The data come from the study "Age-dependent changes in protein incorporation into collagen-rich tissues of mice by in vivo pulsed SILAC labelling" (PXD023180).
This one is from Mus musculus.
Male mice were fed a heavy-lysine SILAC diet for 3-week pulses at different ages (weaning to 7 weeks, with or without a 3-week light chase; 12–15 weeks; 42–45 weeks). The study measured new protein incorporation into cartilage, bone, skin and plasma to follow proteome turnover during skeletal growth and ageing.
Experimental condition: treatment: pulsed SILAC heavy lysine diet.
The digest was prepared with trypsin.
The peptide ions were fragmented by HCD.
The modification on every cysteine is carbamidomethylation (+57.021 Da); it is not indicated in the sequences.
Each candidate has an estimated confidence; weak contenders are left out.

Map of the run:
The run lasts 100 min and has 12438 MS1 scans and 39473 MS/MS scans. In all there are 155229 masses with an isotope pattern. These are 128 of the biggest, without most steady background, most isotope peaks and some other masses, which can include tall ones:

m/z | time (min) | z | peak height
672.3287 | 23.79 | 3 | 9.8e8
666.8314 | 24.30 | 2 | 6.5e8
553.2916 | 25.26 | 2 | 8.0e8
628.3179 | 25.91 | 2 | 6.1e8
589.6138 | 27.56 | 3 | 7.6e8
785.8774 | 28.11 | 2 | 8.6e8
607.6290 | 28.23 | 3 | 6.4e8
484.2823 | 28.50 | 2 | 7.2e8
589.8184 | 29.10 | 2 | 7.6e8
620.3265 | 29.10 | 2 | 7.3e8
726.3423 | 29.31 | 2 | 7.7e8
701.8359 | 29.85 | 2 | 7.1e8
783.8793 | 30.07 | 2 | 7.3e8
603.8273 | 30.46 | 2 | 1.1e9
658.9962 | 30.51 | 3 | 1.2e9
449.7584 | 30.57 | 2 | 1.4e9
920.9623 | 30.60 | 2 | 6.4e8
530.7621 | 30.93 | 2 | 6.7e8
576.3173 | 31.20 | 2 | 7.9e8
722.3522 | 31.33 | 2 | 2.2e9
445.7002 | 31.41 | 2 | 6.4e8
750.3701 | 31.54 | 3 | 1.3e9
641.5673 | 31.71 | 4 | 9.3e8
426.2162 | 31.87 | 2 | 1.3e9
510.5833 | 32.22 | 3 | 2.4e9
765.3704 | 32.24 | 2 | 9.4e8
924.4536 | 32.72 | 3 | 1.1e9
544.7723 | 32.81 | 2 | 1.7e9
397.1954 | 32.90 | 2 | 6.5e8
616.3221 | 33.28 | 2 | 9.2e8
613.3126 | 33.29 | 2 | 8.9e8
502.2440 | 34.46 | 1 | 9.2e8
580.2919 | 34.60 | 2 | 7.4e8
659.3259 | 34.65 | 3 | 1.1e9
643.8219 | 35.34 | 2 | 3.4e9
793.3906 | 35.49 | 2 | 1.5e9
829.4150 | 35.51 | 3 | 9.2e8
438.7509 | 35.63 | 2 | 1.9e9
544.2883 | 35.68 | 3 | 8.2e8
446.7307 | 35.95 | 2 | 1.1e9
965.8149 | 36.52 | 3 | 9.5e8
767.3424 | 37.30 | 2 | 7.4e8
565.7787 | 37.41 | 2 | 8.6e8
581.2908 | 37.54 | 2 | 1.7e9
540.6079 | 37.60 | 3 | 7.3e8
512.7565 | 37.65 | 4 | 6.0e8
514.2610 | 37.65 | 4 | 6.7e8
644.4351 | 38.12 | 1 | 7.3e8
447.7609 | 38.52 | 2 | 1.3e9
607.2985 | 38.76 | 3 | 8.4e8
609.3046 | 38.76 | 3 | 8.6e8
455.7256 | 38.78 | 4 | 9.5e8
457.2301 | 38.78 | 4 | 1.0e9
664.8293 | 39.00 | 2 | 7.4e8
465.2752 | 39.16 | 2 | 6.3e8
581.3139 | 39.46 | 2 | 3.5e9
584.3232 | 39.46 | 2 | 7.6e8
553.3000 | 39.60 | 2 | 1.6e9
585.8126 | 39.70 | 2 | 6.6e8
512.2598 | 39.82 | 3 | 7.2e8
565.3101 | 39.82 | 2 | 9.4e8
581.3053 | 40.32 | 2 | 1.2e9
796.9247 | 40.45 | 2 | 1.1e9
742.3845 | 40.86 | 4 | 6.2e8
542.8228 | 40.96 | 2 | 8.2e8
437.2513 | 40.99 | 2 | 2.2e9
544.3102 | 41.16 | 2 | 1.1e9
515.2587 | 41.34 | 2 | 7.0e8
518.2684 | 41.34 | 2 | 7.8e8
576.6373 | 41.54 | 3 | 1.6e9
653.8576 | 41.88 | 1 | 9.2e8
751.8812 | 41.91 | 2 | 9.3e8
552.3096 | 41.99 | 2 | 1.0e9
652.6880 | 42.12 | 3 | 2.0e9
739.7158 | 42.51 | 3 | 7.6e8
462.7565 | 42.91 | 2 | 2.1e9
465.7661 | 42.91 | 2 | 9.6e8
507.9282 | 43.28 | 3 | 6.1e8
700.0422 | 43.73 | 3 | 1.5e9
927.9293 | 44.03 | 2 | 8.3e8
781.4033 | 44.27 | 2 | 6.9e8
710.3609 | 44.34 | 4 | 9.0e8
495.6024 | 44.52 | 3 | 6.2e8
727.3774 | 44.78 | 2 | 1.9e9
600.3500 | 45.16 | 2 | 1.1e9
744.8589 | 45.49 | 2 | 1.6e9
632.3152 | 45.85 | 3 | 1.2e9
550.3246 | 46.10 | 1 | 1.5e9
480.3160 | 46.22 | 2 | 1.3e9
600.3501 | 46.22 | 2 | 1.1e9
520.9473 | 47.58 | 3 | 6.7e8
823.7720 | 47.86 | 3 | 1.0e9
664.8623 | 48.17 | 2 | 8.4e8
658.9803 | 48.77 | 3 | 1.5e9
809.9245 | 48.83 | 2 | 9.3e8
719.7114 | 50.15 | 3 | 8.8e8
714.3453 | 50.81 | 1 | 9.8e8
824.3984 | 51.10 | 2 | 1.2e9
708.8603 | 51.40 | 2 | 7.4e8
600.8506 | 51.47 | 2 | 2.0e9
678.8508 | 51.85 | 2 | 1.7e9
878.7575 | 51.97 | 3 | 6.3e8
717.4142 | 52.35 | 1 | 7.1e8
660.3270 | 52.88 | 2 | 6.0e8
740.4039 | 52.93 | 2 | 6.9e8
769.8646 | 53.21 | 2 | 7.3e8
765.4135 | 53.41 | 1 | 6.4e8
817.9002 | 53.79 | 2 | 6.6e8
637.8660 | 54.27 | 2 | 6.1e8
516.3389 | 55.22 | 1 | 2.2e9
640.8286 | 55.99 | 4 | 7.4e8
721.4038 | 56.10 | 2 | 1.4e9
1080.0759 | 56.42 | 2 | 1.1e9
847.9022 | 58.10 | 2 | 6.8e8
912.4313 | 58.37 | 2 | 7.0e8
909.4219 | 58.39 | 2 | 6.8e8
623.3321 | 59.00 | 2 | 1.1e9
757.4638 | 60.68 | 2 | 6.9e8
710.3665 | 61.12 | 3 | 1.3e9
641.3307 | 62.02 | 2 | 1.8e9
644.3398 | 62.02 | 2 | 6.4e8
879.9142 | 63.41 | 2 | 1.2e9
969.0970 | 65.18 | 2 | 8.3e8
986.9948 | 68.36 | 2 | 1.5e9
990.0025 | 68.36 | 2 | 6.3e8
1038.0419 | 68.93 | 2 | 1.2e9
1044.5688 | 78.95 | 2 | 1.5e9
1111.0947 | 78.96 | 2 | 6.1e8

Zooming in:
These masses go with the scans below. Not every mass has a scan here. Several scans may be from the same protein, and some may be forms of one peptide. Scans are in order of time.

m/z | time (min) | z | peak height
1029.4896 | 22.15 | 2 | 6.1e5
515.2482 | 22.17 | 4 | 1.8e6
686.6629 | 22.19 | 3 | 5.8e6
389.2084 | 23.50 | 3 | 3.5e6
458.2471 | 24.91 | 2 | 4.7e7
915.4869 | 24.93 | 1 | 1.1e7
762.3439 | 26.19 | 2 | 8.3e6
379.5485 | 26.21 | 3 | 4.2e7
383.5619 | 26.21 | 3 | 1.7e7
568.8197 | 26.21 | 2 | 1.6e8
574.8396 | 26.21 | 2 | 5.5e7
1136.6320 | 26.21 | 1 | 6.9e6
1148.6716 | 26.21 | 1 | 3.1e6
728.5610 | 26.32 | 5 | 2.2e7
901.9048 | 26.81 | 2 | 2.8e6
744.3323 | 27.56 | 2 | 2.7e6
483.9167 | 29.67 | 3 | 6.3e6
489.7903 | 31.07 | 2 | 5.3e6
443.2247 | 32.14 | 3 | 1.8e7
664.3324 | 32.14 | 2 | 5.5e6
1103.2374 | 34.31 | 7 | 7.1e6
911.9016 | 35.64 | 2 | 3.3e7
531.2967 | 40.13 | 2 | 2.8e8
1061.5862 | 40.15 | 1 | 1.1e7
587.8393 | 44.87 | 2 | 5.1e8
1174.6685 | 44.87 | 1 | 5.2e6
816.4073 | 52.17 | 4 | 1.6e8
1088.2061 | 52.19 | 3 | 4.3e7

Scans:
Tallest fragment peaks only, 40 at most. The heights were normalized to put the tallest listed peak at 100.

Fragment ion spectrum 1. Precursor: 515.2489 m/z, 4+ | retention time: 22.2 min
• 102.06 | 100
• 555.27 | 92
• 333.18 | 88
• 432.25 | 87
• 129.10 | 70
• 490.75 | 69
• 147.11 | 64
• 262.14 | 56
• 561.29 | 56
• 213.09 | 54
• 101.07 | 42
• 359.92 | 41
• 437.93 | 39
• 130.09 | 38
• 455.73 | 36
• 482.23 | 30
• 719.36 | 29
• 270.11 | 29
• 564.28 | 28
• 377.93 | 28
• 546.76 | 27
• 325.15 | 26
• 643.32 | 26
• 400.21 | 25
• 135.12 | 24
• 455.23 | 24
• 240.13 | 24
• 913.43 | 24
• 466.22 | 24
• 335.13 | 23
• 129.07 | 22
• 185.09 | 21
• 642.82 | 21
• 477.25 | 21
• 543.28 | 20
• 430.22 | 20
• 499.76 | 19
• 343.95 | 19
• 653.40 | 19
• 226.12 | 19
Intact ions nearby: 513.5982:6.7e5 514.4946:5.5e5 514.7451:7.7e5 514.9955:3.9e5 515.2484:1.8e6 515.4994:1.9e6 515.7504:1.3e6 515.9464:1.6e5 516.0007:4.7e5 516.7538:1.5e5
Fragment matches: a1 (101.07), immonium E (102.06), y1-H2O (129.10), y1-NH3 (130.09), y1 (147.11), internal PD-CO (185.09), internal PD (213.09), b2-NH3 (240.13), y2 (262.14), internal PDG (270.11), y3 (333.18), b6++ (400.21), y4 (432.25), b7-H2O++ (455.23), b7-NH3++ (455.73), y9++ (466.22), b8-H2O++ (490.75), b8++ (499.76), y5-H2O (543.28), b9-H2O++ (555.27), y5 (561.29), b9++ (564.28), y7 (719.36), y9-H2O (913.43)
Candidates, best first:
  QKQREEQAEPDGTEVADK, confident
Protein: Myosin-4 (Myh4, Q5SX39) (or a close relative)

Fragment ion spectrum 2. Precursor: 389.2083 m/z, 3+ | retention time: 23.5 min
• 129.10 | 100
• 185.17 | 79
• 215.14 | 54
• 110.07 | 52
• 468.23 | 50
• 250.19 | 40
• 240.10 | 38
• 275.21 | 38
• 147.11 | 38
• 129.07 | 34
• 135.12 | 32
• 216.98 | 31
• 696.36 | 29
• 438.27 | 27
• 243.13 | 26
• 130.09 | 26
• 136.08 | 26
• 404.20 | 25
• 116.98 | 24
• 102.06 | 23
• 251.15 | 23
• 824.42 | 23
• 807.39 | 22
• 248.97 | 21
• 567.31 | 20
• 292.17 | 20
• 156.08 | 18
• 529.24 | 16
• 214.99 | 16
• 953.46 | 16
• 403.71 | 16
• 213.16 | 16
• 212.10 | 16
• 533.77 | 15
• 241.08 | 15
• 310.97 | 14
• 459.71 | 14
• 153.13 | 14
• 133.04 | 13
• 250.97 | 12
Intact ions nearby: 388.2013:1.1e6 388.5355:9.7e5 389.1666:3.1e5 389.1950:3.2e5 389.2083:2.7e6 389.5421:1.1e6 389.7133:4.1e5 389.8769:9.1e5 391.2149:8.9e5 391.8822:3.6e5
Fragment matches: immonium E (102.06), y1-H2O (129.10), y1-NH3 (130.09), immonium Y (136.08), y1 (147.11), a2 (185.17), b2 (213.16), internal LE-CO (215.14), internal LE (243.13), y2 (275.21), internal YK (292.17), y6-H2O++ (403.71), y6-NH3++ (404.20), y3 (438.27), y7-H2O++ (468.23), y8++ (533.77), y4 (567.31), y5 (696.36), y6-NH3 (807.39), y6 (824.42), y7 (953.46)
Candidates, best first:
  VLEQEEYKK, confident
Protein: Myosin-4 (Myh4, Q5SX39) (or a close relative)

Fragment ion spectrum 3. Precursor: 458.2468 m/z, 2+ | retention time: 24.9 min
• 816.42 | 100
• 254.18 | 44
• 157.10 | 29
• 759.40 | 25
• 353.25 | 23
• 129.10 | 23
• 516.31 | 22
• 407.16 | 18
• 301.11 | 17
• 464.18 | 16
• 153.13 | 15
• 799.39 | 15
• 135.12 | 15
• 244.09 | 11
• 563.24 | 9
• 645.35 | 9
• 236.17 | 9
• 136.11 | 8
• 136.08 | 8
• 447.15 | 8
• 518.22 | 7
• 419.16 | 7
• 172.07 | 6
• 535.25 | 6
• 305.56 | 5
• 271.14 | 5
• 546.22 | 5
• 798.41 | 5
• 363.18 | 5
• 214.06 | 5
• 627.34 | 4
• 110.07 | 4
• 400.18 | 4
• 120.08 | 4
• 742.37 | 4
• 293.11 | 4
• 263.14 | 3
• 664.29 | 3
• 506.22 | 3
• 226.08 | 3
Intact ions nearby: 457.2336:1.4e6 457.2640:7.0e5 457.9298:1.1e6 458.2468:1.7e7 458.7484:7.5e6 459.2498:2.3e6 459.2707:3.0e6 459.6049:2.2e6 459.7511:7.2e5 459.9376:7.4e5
Fragment matches: a2 (129.10), y1-H2O (135.12), immonium Y (136.08), y1-NH3 (136.11), y1 (153.13), b2 (157.10), internal GN (172.07), internal NE-H2O (226.08), y2-H2O (236.17), internal NE (244.09), y2 (254.18), internal YV (263.14), b3 (271.14), internal EY (293.11), internal GNE (301.11), y3 (353.25), b4 (400.18), internal NEY (407.16), internal GNEY (464.18), internal NEYV (506.22), y4 (516.31), a5 (535.25), b5-NH3 (546.22), b5 (563.24), y5-H2O (627.34), y5 (645.35), y6-NH3 (742.37), y6 (759.40), y7-H2O (798.41), y7-NH3 (799.39), y7 (816.42)
Candidates, best first:
  VGNEYVTK[Label:13C(6)], confident
Protein: Myosin-4 (Myh4, Q5SX39) (or a close relative)

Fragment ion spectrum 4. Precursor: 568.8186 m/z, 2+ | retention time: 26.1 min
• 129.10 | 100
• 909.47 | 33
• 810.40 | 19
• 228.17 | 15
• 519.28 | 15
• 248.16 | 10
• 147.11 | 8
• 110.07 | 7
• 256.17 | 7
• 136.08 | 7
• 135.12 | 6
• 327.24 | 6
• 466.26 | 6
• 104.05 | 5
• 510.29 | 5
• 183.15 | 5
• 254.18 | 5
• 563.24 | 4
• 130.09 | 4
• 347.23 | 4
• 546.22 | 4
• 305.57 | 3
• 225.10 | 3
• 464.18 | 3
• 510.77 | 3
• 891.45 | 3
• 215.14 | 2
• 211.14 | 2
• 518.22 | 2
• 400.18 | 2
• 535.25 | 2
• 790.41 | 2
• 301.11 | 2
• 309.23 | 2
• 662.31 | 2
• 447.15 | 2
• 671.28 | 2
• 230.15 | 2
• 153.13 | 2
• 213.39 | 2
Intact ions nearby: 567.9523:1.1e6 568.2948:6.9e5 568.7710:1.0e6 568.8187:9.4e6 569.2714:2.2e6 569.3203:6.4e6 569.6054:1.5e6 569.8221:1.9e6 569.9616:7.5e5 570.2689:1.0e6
Fragment matches: y1-H2O (129.10), y1-NH3 (130.09), immonium Y (136.08), y1 (147.11), b2-NH3 (211.14), b2 (228.17), y2-H2O (230.15), y2 (248.16), internal GNE (301.11), b3-H2O (309.23), b3 (327.24), y3 (347.23), internal VGNE (400.18), internal GNEY (464.18), y4 (510.29), y9-NH3++ (510.77), y9++ (519.28), b7 (790.41), y7 (810.40), y8-H2O (891.45), y8 (909.47)
Candidates, best first:
  VKVGNEYVTK, confident
Protein: Myosin-4 (Myh4, Q5SX39) (or a close relative)

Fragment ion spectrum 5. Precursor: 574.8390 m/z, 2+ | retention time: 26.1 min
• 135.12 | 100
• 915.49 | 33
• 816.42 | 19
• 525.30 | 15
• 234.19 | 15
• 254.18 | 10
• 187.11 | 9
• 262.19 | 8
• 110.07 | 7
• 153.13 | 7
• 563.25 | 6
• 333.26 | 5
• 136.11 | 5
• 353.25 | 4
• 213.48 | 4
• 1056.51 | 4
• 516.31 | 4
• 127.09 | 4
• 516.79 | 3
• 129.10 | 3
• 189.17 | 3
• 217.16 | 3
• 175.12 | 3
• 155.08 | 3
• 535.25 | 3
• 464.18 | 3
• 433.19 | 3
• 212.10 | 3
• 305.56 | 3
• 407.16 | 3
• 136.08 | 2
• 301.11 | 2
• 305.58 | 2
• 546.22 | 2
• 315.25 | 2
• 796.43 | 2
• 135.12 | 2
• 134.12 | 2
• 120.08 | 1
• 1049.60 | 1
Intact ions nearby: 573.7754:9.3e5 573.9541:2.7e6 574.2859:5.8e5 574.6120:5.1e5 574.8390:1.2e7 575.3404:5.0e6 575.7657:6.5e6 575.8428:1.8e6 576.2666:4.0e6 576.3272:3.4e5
Compared with scan 3, this peptide measures about 233.18 Da heavier. Recurring here: scan 3's y1, y2, y3, y4 and y7. Moved by the same mass: that scan's b5 to 796.43 (b7 here).
Fragment matches: y1-H2O (135.12), immonium Y (136.08), y1-NH3 (136.11), y1 (153.13), b2-NH3 (217.16), b2 (234.19), y2 (254.18), internal GNE (301.11), b3-H2O (315.25), b3 (333.26), y3 (353.25), internal NEY (407.16), internal GNEY (464.18), y4 (516.31), y9-NH3++ (516.79), y9++ (525.30), b7 (796.43), y7 (816.42), y8 (915.49), y9 (1049.60)
Candidates, best first:
  VK[Label:13C(6)]VGNEYVTK[Label:13C(6)], confident
Protein: Myosin-4 (Myh4, Q5SX39) (or a close relative)

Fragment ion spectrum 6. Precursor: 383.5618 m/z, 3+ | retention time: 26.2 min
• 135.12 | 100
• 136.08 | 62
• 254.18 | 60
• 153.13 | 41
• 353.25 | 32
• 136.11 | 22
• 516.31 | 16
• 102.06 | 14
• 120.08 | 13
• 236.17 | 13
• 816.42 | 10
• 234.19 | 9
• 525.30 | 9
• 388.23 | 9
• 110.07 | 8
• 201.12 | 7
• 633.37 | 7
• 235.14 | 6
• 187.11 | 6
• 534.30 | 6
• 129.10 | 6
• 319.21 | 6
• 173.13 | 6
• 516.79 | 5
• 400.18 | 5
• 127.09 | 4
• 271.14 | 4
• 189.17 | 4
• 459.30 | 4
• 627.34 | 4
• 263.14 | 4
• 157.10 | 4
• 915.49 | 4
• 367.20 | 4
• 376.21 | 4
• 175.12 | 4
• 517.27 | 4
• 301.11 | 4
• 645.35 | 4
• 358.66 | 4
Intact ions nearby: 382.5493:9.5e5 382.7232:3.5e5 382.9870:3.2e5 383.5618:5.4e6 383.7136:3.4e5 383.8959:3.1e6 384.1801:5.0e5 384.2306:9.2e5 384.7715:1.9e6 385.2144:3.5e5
The same neutral mass as scan 5, in a different charge state and at about the same time. The peaks in common include that scan's b2, y1, y2, y3, y4, y7, y8 and y9++.
Fragment matches: immonium E (102.06), internal VG-CO (129.10), y1-H2O (135.12), immonium Y (136.08), y1-NH3 (136.11), y1 (153.13), internal VG (157.10), internal VT-CO (173.13), internal VT (201.12), b2 (234.19), internal YV-CO (235.14), y2-H2O (236.17), y2 (254.18), internal YV (263.14), internal VGN (271.14), internal GNE (301.11), y3 (353.25), internal VGNE (400.18), y4 (516.31), y9-NH3++ (516.79), y9++ (525.30), y5-H2O (627.34), b6 (633.37), y5 (645.35), y7 (816.42), y8 (915.49)
Candidates, best first:
  VK[Label:13C(6)]VGNEYVTK[Label:13C(6)], confident
Protein: Myosin-4 (Myh4, Q5SX39) (or a close relative)

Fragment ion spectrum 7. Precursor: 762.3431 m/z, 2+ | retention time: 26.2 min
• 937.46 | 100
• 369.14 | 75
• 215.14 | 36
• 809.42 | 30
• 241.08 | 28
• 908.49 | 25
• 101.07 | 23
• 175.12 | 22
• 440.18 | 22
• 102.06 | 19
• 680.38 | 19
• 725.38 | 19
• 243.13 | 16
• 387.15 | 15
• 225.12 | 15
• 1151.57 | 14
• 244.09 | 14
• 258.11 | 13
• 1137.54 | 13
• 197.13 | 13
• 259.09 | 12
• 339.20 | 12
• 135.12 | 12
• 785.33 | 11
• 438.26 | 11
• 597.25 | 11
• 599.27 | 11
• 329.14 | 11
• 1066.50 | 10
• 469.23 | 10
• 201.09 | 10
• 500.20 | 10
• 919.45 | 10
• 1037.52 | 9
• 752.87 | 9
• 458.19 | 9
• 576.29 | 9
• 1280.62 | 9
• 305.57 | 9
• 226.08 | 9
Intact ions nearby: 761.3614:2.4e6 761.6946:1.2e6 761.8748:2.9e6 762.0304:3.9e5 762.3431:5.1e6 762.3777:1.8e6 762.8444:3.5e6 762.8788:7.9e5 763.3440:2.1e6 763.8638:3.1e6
Fragment matches: immonium Q (101.07), a1 (102.06), y1-H2O (135.12), internal AE (201.09), b2-H2O (241.08), internal EQ (258.11), b2 (259.09), internal EQA (329.14), y3 (339.20), b3-H2O (369.14), b3 (387.15), y4 (438.26), b4-H2O (440.18), b4 (458.19), y9++ (469.23), internal PDGTE (500.20), internal PDGTEV (599.27), y7 (725.38), y9-H2O (919.45), y9 (937.46), y10 (1066.50), y11 (1137.54)
Candidates, best first:
  EEQAEPDGTEVADK[Label:13C(6)], confident
Protein: Myosin-4 (Myh4, Q5SX39) (or a close relative)

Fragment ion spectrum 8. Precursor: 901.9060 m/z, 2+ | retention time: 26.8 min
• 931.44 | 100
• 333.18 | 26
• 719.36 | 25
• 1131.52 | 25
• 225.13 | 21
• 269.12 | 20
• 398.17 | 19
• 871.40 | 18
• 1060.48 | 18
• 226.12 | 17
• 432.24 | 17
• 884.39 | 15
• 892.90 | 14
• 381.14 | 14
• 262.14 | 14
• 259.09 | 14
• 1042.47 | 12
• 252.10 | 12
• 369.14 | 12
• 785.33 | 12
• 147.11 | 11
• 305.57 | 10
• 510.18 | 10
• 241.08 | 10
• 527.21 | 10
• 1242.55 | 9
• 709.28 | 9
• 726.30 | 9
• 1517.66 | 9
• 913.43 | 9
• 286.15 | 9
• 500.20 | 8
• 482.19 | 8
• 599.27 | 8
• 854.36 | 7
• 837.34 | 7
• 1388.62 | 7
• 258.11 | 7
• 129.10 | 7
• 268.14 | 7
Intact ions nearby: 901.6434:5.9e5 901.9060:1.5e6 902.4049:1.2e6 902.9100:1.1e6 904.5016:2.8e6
Relative to scan 1, the neutral mass is about 255.17 Da lighter. Shared peaks include scan 1's y1, y2, y3, y4 and y7.
Fragment matches: y1-H2O (129.10), y1 (147.11), internal EE-H2O (241.08), internal EQ (258.11), internal EE (259.09), y2 (262.14), b2-H2O (268.14), b2-NH3 (269.12), b2 (286.15), y3 (333.18), b3-NH3 (398.17), y4 (432.24), internal PDGTE (500.20), b4-NH3 (527.21), internal PDGTEV (599.27), y7 (719.36), b6-NH3 (726.30), b7-H2O (854.36), precursor-H2O++ (892.90), y9-H2O (913.43), y9 (931.44), y10-H2O (1042.47), y10 (1060.48), y11 (1131.52), y12-NH3 (1242.55), y13 (1388.62), y14 (1517.66)
Candidates, best first:
  QR[Deamidated]EEQAEPDGTEVADK, probable
Protein: Myosin-4 (Myh4, Q5SX39) (or a close relative)

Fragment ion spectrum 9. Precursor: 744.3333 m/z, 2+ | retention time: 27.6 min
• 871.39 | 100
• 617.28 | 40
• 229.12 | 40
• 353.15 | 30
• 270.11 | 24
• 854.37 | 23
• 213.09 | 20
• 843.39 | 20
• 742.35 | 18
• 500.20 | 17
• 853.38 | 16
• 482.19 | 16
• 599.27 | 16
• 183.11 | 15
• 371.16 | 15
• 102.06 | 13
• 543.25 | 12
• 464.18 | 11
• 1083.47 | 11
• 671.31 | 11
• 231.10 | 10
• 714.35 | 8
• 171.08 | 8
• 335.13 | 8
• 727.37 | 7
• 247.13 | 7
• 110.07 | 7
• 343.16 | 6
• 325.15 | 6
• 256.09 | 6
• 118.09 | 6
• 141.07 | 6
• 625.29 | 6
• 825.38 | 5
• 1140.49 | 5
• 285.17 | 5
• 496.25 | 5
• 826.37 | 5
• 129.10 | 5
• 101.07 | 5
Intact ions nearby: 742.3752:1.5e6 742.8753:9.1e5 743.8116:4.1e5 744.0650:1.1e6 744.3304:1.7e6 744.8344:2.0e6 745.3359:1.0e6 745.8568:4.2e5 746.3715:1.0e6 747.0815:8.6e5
Fragment matches: a1 (101.07), immonium E (102.06), y1 (118.09), internal PD (213.09), y2-H2O (229.12), internal TE (231.10), y2 (247.13), internal PDG (270.11), b2 (285.17), internal PDGT (371.16), internal PDGTE (500.20), b4 (543.25), y6-H2O (599.27), y6 (617.28), b5 (671.31), a6 (714.35), b6 (742.35), a7 (843.39), b7-H2O (853.38), b7-NH3 (854.37), b7 (871.39), b9 (1083.47), b10 (1140.49)
Candidates, best first:
  QREEQAEPDGTEV, confident
Protein: Myosin-4 (Myh4, Q5SX39) (or a close relative)

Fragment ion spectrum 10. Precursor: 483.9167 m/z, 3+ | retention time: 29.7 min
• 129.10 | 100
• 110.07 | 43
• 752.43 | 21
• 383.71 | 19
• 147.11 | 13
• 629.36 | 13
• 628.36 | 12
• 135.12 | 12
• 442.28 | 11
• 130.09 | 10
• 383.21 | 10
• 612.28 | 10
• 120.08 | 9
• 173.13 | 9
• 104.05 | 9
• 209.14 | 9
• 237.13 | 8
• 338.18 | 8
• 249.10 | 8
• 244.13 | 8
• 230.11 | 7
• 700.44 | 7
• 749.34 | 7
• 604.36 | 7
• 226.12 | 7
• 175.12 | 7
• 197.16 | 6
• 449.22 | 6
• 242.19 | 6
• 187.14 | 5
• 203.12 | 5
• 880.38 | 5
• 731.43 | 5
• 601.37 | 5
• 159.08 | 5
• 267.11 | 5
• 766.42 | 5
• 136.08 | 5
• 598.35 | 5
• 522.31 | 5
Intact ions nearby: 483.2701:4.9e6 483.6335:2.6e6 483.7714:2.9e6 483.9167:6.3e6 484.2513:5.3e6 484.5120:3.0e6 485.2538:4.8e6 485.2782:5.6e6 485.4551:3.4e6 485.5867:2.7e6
Fragment matches: immonium M (104.05), immonium H (110.07), y1-H2O (129.10), y1-NH3 (130.09), immonium Y (136.08), y1 (147.11), internal TGA (230.11), b2 (242.19), y4 (449.22), y5 (612.28), y6 (749.34), y7 (880.38)
Candidates, best first:
  KLTGAVMHYGNMK, confident
Protein: Myosin-4 (Myh4, Q5SX39) (or a close relative)

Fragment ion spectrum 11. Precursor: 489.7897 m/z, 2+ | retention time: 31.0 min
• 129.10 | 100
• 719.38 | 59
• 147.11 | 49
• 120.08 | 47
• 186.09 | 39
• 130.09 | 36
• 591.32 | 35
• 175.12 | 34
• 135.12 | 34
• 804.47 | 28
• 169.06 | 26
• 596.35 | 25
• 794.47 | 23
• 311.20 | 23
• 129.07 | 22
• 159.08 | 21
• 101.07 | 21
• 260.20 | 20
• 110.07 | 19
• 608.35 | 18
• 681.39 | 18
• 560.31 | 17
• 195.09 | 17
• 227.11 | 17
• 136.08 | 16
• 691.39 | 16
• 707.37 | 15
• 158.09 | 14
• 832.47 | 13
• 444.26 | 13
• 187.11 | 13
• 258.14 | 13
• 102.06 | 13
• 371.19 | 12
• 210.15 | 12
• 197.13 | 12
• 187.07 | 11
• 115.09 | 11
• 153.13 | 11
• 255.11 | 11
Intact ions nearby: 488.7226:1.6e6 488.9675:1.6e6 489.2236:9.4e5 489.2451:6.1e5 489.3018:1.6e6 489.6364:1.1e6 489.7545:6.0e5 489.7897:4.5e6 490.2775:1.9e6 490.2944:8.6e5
Fragment matches: immonium Q (101.07), immonium F (120.08), y1-H2O (129.10), y1-NH3 (130.09), y1 (147.11), b2-NH3 (227.11), y2 (260.20), b4 (444.26), b5 (591.32), a6 (691.39), b6 (719.38), a7 (804.47), b7 (832.47)
Candidates, best first:
  SRVTFQLK, confident
Protein: Myosin-4 (Myh4, Q5SX39) (or a close relative)

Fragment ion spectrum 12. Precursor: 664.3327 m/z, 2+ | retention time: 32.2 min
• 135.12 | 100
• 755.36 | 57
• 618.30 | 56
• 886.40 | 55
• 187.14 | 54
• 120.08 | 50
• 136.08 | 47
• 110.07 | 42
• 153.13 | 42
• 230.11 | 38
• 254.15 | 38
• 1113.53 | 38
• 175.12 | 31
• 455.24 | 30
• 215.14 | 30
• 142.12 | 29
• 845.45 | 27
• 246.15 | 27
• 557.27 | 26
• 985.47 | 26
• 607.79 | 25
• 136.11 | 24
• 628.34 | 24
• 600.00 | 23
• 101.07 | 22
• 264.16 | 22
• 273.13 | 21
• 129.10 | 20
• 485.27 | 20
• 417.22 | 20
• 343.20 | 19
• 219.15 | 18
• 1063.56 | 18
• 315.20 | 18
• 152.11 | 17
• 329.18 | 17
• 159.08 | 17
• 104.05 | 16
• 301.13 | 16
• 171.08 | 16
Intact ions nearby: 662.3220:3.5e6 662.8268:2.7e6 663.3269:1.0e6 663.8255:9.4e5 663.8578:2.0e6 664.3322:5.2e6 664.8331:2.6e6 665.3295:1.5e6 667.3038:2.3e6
Fragment matches: immonium M (104.05), immonium H (110.07), y1-H2O (135.12), immonium Y (136.08), y1-NH3 (136.11), y1 (153.13), internal TG (159.08), a2 (187.14), b2 (215.14), internal TGA (230.11), b3-H2O (254.15), internal HY-CO (273.13), internal HY (301.13), a4 (315.20), internal TGAV (329.18), b4 (343.20), y4 (455.24), y10++ (557.27), y11++ (607.79), y5 (618.30), y6 (755.36), y7 (886.40), y8 (985.47), y10 (1113.53)
Candidates, best first:
  LTGAVMHYGNMK[Label:13C(6)], confident
Protein: Myosin-4 (Myh4, Q5SX39) (or a close relative)

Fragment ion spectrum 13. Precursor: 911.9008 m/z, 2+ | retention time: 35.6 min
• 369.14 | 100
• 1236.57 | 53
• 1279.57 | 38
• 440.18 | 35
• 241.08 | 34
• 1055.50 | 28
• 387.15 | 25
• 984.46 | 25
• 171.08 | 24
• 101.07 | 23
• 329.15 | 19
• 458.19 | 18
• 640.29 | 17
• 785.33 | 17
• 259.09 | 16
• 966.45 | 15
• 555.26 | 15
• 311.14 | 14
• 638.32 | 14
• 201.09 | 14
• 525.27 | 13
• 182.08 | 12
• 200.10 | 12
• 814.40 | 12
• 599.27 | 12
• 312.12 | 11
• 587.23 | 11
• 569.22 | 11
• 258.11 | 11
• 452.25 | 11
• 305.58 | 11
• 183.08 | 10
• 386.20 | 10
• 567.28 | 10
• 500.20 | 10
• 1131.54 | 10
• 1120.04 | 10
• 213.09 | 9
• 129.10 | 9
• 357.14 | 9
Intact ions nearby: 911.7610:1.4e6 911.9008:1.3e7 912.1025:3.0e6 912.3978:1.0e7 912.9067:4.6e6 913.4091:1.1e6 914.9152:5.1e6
Against scan 7, the neutral mass is about 299.12 Da heavier. Shared peaks include that scan's b2, b3 and b4. Shifted by that mass: that scan's y3 to 638.32 (y6 here), y9 to 1236.57 (y12 here).
Fragment matches: immonium Q (101.07), y1 (182.08), internal AE-H2O (183.08), internal QA (200.10), internal AE (201.09), internal PD (213.09), b2-H2O (241.08), internal EQ (258.11), b2 (259.09), internal EQA-H2O (311.14), internal EQA (329.15), b3-H2O (369.14), internal ADKA (386.20), b3 (387.15), b4-H2O (440.18), y4 (452.25), b4 (458.19), internal PDGTE (500.20), y5 (567.28), b5-H2O (569.22), b5 (587.23), internal PDGTEV (599.27), y6 (638.32), y12 (1236.57)
Candidates, best first:
  EEQAEPDGTEVADKAAY, confident
Protein: Myosin-4 (Myh4, Q5SX39) (or a close relative)

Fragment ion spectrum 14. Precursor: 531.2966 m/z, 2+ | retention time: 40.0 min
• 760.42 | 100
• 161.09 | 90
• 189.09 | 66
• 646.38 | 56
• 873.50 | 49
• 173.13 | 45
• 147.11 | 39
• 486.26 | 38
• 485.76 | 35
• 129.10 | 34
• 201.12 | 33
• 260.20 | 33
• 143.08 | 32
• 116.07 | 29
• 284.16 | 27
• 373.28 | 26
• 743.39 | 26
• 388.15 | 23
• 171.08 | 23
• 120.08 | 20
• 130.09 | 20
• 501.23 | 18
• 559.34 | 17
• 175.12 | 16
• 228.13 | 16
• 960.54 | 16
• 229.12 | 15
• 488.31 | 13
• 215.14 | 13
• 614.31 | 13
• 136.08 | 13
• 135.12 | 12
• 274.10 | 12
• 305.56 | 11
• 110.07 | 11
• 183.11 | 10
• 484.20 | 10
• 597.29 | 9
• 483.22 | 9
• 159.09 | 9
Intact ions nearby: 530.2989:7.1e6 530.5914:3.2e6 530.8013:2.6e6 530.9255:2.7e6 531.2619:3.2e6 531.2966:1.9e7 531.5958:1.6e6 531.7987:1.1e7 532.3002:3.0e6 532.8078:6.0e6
Fragment matches: y1-H2O (129.10), y1-NH3 (130.09), y1 (147.11), a2 (161.09), b2-H2O (171.08), internal SL-CO (173.13), internal SL-H2O (183.11), b2 (189.09), internal SL (201.12), internal LN (228.13), internal DL (229.12), y2 (260.20), internal SAD (274.10), b3-H2O (284.16), y3 (373.28), internal NSAD (388.15), y4 (488.31), y5 (559.34), y6 (646.38), y7-NH3 (743.39), y7 (760.42), y8 (873.50), y9 (960.54)
Candidates, best first:
  TSLNSADLLK, confident
Protein: Myosin-4 (Myh4, Q5SX39)

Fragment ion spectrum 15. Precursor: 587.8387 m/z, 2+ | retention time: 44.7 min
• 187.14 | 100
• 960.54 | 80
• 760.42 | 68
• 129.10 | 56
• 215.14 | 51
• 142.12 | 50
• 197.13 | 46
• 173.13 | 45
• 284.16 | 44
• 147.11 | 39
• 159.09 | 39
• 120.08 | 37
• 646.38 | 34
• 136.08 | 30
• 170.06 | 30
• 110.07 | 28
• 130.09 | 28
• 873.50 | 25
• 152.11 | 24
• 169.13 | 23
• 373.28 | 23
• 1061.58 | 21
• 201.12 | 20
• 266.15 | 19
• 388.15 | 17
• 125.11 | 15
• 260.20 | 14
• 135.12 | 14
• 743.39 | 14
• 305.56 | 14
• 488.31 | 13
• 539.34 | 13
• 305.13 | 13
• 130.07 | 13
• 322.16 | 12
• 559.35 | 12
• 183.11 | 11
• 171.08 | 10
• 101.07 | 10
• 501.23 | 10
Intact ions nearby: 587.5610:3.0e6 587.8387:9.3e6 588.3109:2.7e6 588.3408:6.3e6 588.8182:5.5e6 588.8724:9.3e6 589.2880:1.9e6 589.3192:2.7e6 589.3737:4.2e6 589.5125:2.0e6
Compared with scan 14, this peptide measures about 113.08 Da heavier. Shared peaks include that scan's y2, y3, y4, y5, y6, y7, y8 and y9.
Fragment matches: y1-H2O (129.10), y1-NH3 (130.09), y1 (147.11), internal SL-CO (173.13), internal SL-H2O (183.11), a2 (187.14), b2-H2O (197.13), internal SL (201.12), b2 (215.14), y2 (260.20), b3-H2O (284.16), y3 (373.28), internal NSAD (388.15), y4 (488.31), y5 (559.35), y6 (646.38), y7-NH3 (743.39), y7 (760.42), y8 (873.50), y9 (960.54), y10 (1061.58)
Candidates, best first:
  LTSLNSADLLK, confident
Protein: Myosin-4 (Myh4, Q5SX39)

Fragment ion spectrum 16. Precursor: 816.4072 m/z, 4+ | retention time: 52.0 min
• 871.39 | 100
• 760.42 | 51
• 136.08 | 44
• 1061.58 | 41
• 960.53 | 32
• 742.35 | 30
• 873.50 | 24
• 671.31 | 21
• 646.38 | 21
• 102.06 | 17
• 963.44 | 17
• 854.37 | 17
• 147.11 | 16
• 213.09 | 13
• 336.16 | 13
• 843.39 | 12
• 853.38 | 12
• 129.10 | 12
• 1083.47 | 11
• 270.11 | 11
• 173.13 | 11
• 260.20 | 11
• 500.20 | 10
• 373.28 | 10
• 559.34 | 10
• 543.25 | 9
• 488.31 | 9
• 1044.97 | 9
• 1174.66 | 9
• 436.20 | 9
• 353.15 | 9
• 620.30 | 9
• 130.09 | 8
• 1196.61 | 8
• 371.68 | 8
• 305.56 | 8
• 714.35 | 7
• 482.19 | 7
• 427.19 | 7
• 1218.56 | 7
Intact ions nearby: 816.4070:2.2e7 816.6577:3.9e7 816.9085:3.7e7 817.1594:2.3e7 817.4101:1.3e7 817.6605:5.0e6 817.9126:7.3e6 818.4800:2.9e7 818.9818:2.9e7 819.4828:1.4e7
Against scan 9, this peptide measures about 1774.95 Da heavier. Recurring here: scan 9's b4, b5, b6, b7 and b9.
Fragment matches: immonium E (102.06), y1-H2O (129.10), y1-NH3 (130.09), immonium Y (136.08), y1 (147.11), internal PD (213.09), y2 (260.20), internal PDG (270.11), b5++ (336.16), b6++ (371.68), y3 (373.28), b7-H2O++ (427.19), b7++ (436.20), y4 (488.31), internal PDGTE (500.20), b4 (543.25), y5 (559.34), y6 (646.38), b5 (671.31), a6 (714.35), b6 (742.35), y7 (760.42), a7 (843.39), b7-H2O (853.38), b7-NH3 (854.37), b7 (871.39), y8 (873.50), y9 (960.53), b18++ (963.44), b19++ (1044.97), y10 (1061.58), b9 (1083.47), y11 (1174.66), y23++ (1196.61)
Candidates, best first:
  QREEQAEPDGTEVADKAAYLTSLNSADLLK, confident
Protein: Myosin-4 (Myh4, Q5SX39)

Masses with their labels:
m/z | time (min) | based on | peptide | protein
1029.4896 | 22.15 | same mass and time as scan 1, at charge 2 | QKQREEQAEPDGTEVADK | Myh4 (or a close relative)
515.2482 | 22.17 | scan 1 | QKQREEQAEPDGTEVADK | Myh4 (or a close relative)
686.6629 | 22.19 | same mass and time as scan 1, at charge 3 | QKQREEQAEPDGTEVADK | Myh4 (or a close relative)
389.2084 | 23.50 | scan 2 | VLEQEEYKK | Myh4 (or a close relative)
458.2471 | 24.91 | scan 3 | VGNEYVTK[Label:13C(6)] | Myh4 (or a close relative)
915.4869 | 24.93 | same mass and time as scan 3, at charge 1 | VGNEYVTK[Label:13C(6)] | Myh4 (or a close relative)
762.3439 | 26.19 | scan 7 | EEQAEPDGTEVADK[Label:13C(6)] | Myh4 (or a close relative)
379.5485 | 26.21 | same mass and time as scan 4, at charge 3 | VKVGNEYVTK | Myh4 (or a close relative)
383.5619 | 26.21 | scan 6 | VK[Label:13C(6)]VGNEYVTK[Label:13C(6)] | Myh4 (or a close relative)
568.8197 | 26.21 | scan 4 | VKVGNEYVTK | Myh4 (or a close relative)
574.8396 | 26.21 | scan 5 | VK[Label:13C(6)]VGNEYVTK[Label:13C(6)] | Myh4 (or a close relative)
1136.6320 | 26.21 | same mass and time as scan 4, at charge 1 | VKVGNEYVTK | Myh4 (or a close relative)
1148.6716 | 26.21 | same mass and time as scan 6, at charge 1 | VK[Label:13C(6)]VGNEYVTK[Label:13C(6)] | Myh4 (or a close relative)
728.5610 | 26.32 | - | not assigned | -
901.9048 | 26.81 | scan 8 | QR[Deamidated]EEQAEPDGTEVADK | Myh4 (or a close relative)
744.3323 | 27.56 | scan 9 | QREEQAEPDGTEV | Myh4 (or a close relative)
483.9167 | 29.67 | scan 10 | KLTGAVMHYGNMK | Myh4 (or a close relative)
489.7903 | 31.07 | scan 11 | SRVTFQLK | Myh4 (or a close relative)
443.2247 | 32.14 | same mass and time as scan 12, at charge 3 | LTGAVMHYGNMK[Label:13C(6)] | Myh4 (or a close relative)
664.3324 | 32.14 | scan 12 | LTGAVMHYGNMK[Label:13C(6)] | Myh4 (or a close relative)
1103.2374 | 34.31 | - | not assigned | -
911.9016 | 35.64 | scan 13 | EEQAEPDGTEVADKAAY | Myh4 (or a close relative)
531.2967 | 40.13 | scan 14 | TSLNSADLLK | Myh4
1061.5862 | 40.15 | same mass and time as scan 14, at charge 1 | TSLNSADLLK | Myh4
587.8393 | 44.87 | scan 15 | LTSLNSADLLK | Myh4
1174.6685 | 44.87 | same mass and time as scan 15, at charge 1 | LTSLNSADLLK | Myh4
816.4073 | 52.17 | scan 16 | QREEQAEPDGTEVADKAAYLTSLNSADLLK | Myh4
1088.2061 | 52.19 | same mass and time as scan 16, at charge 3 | QREEQAEPDGTEVADKAAYLTSLNSADLLK | Myh4

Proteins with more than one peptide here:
- Scans 1, 2, 3, 4, 5, 6, 7, 8, 9, 10, 11, 12, 13, 14, 15 and 16: 14 peptides of Myosin-4 (Myh4, Q5SX39). These scans cover residues 274-281, 354-366, 369-400, 407-416 and 498-506 of its 1939 residues. 11 of the peptides could also come from a close relative.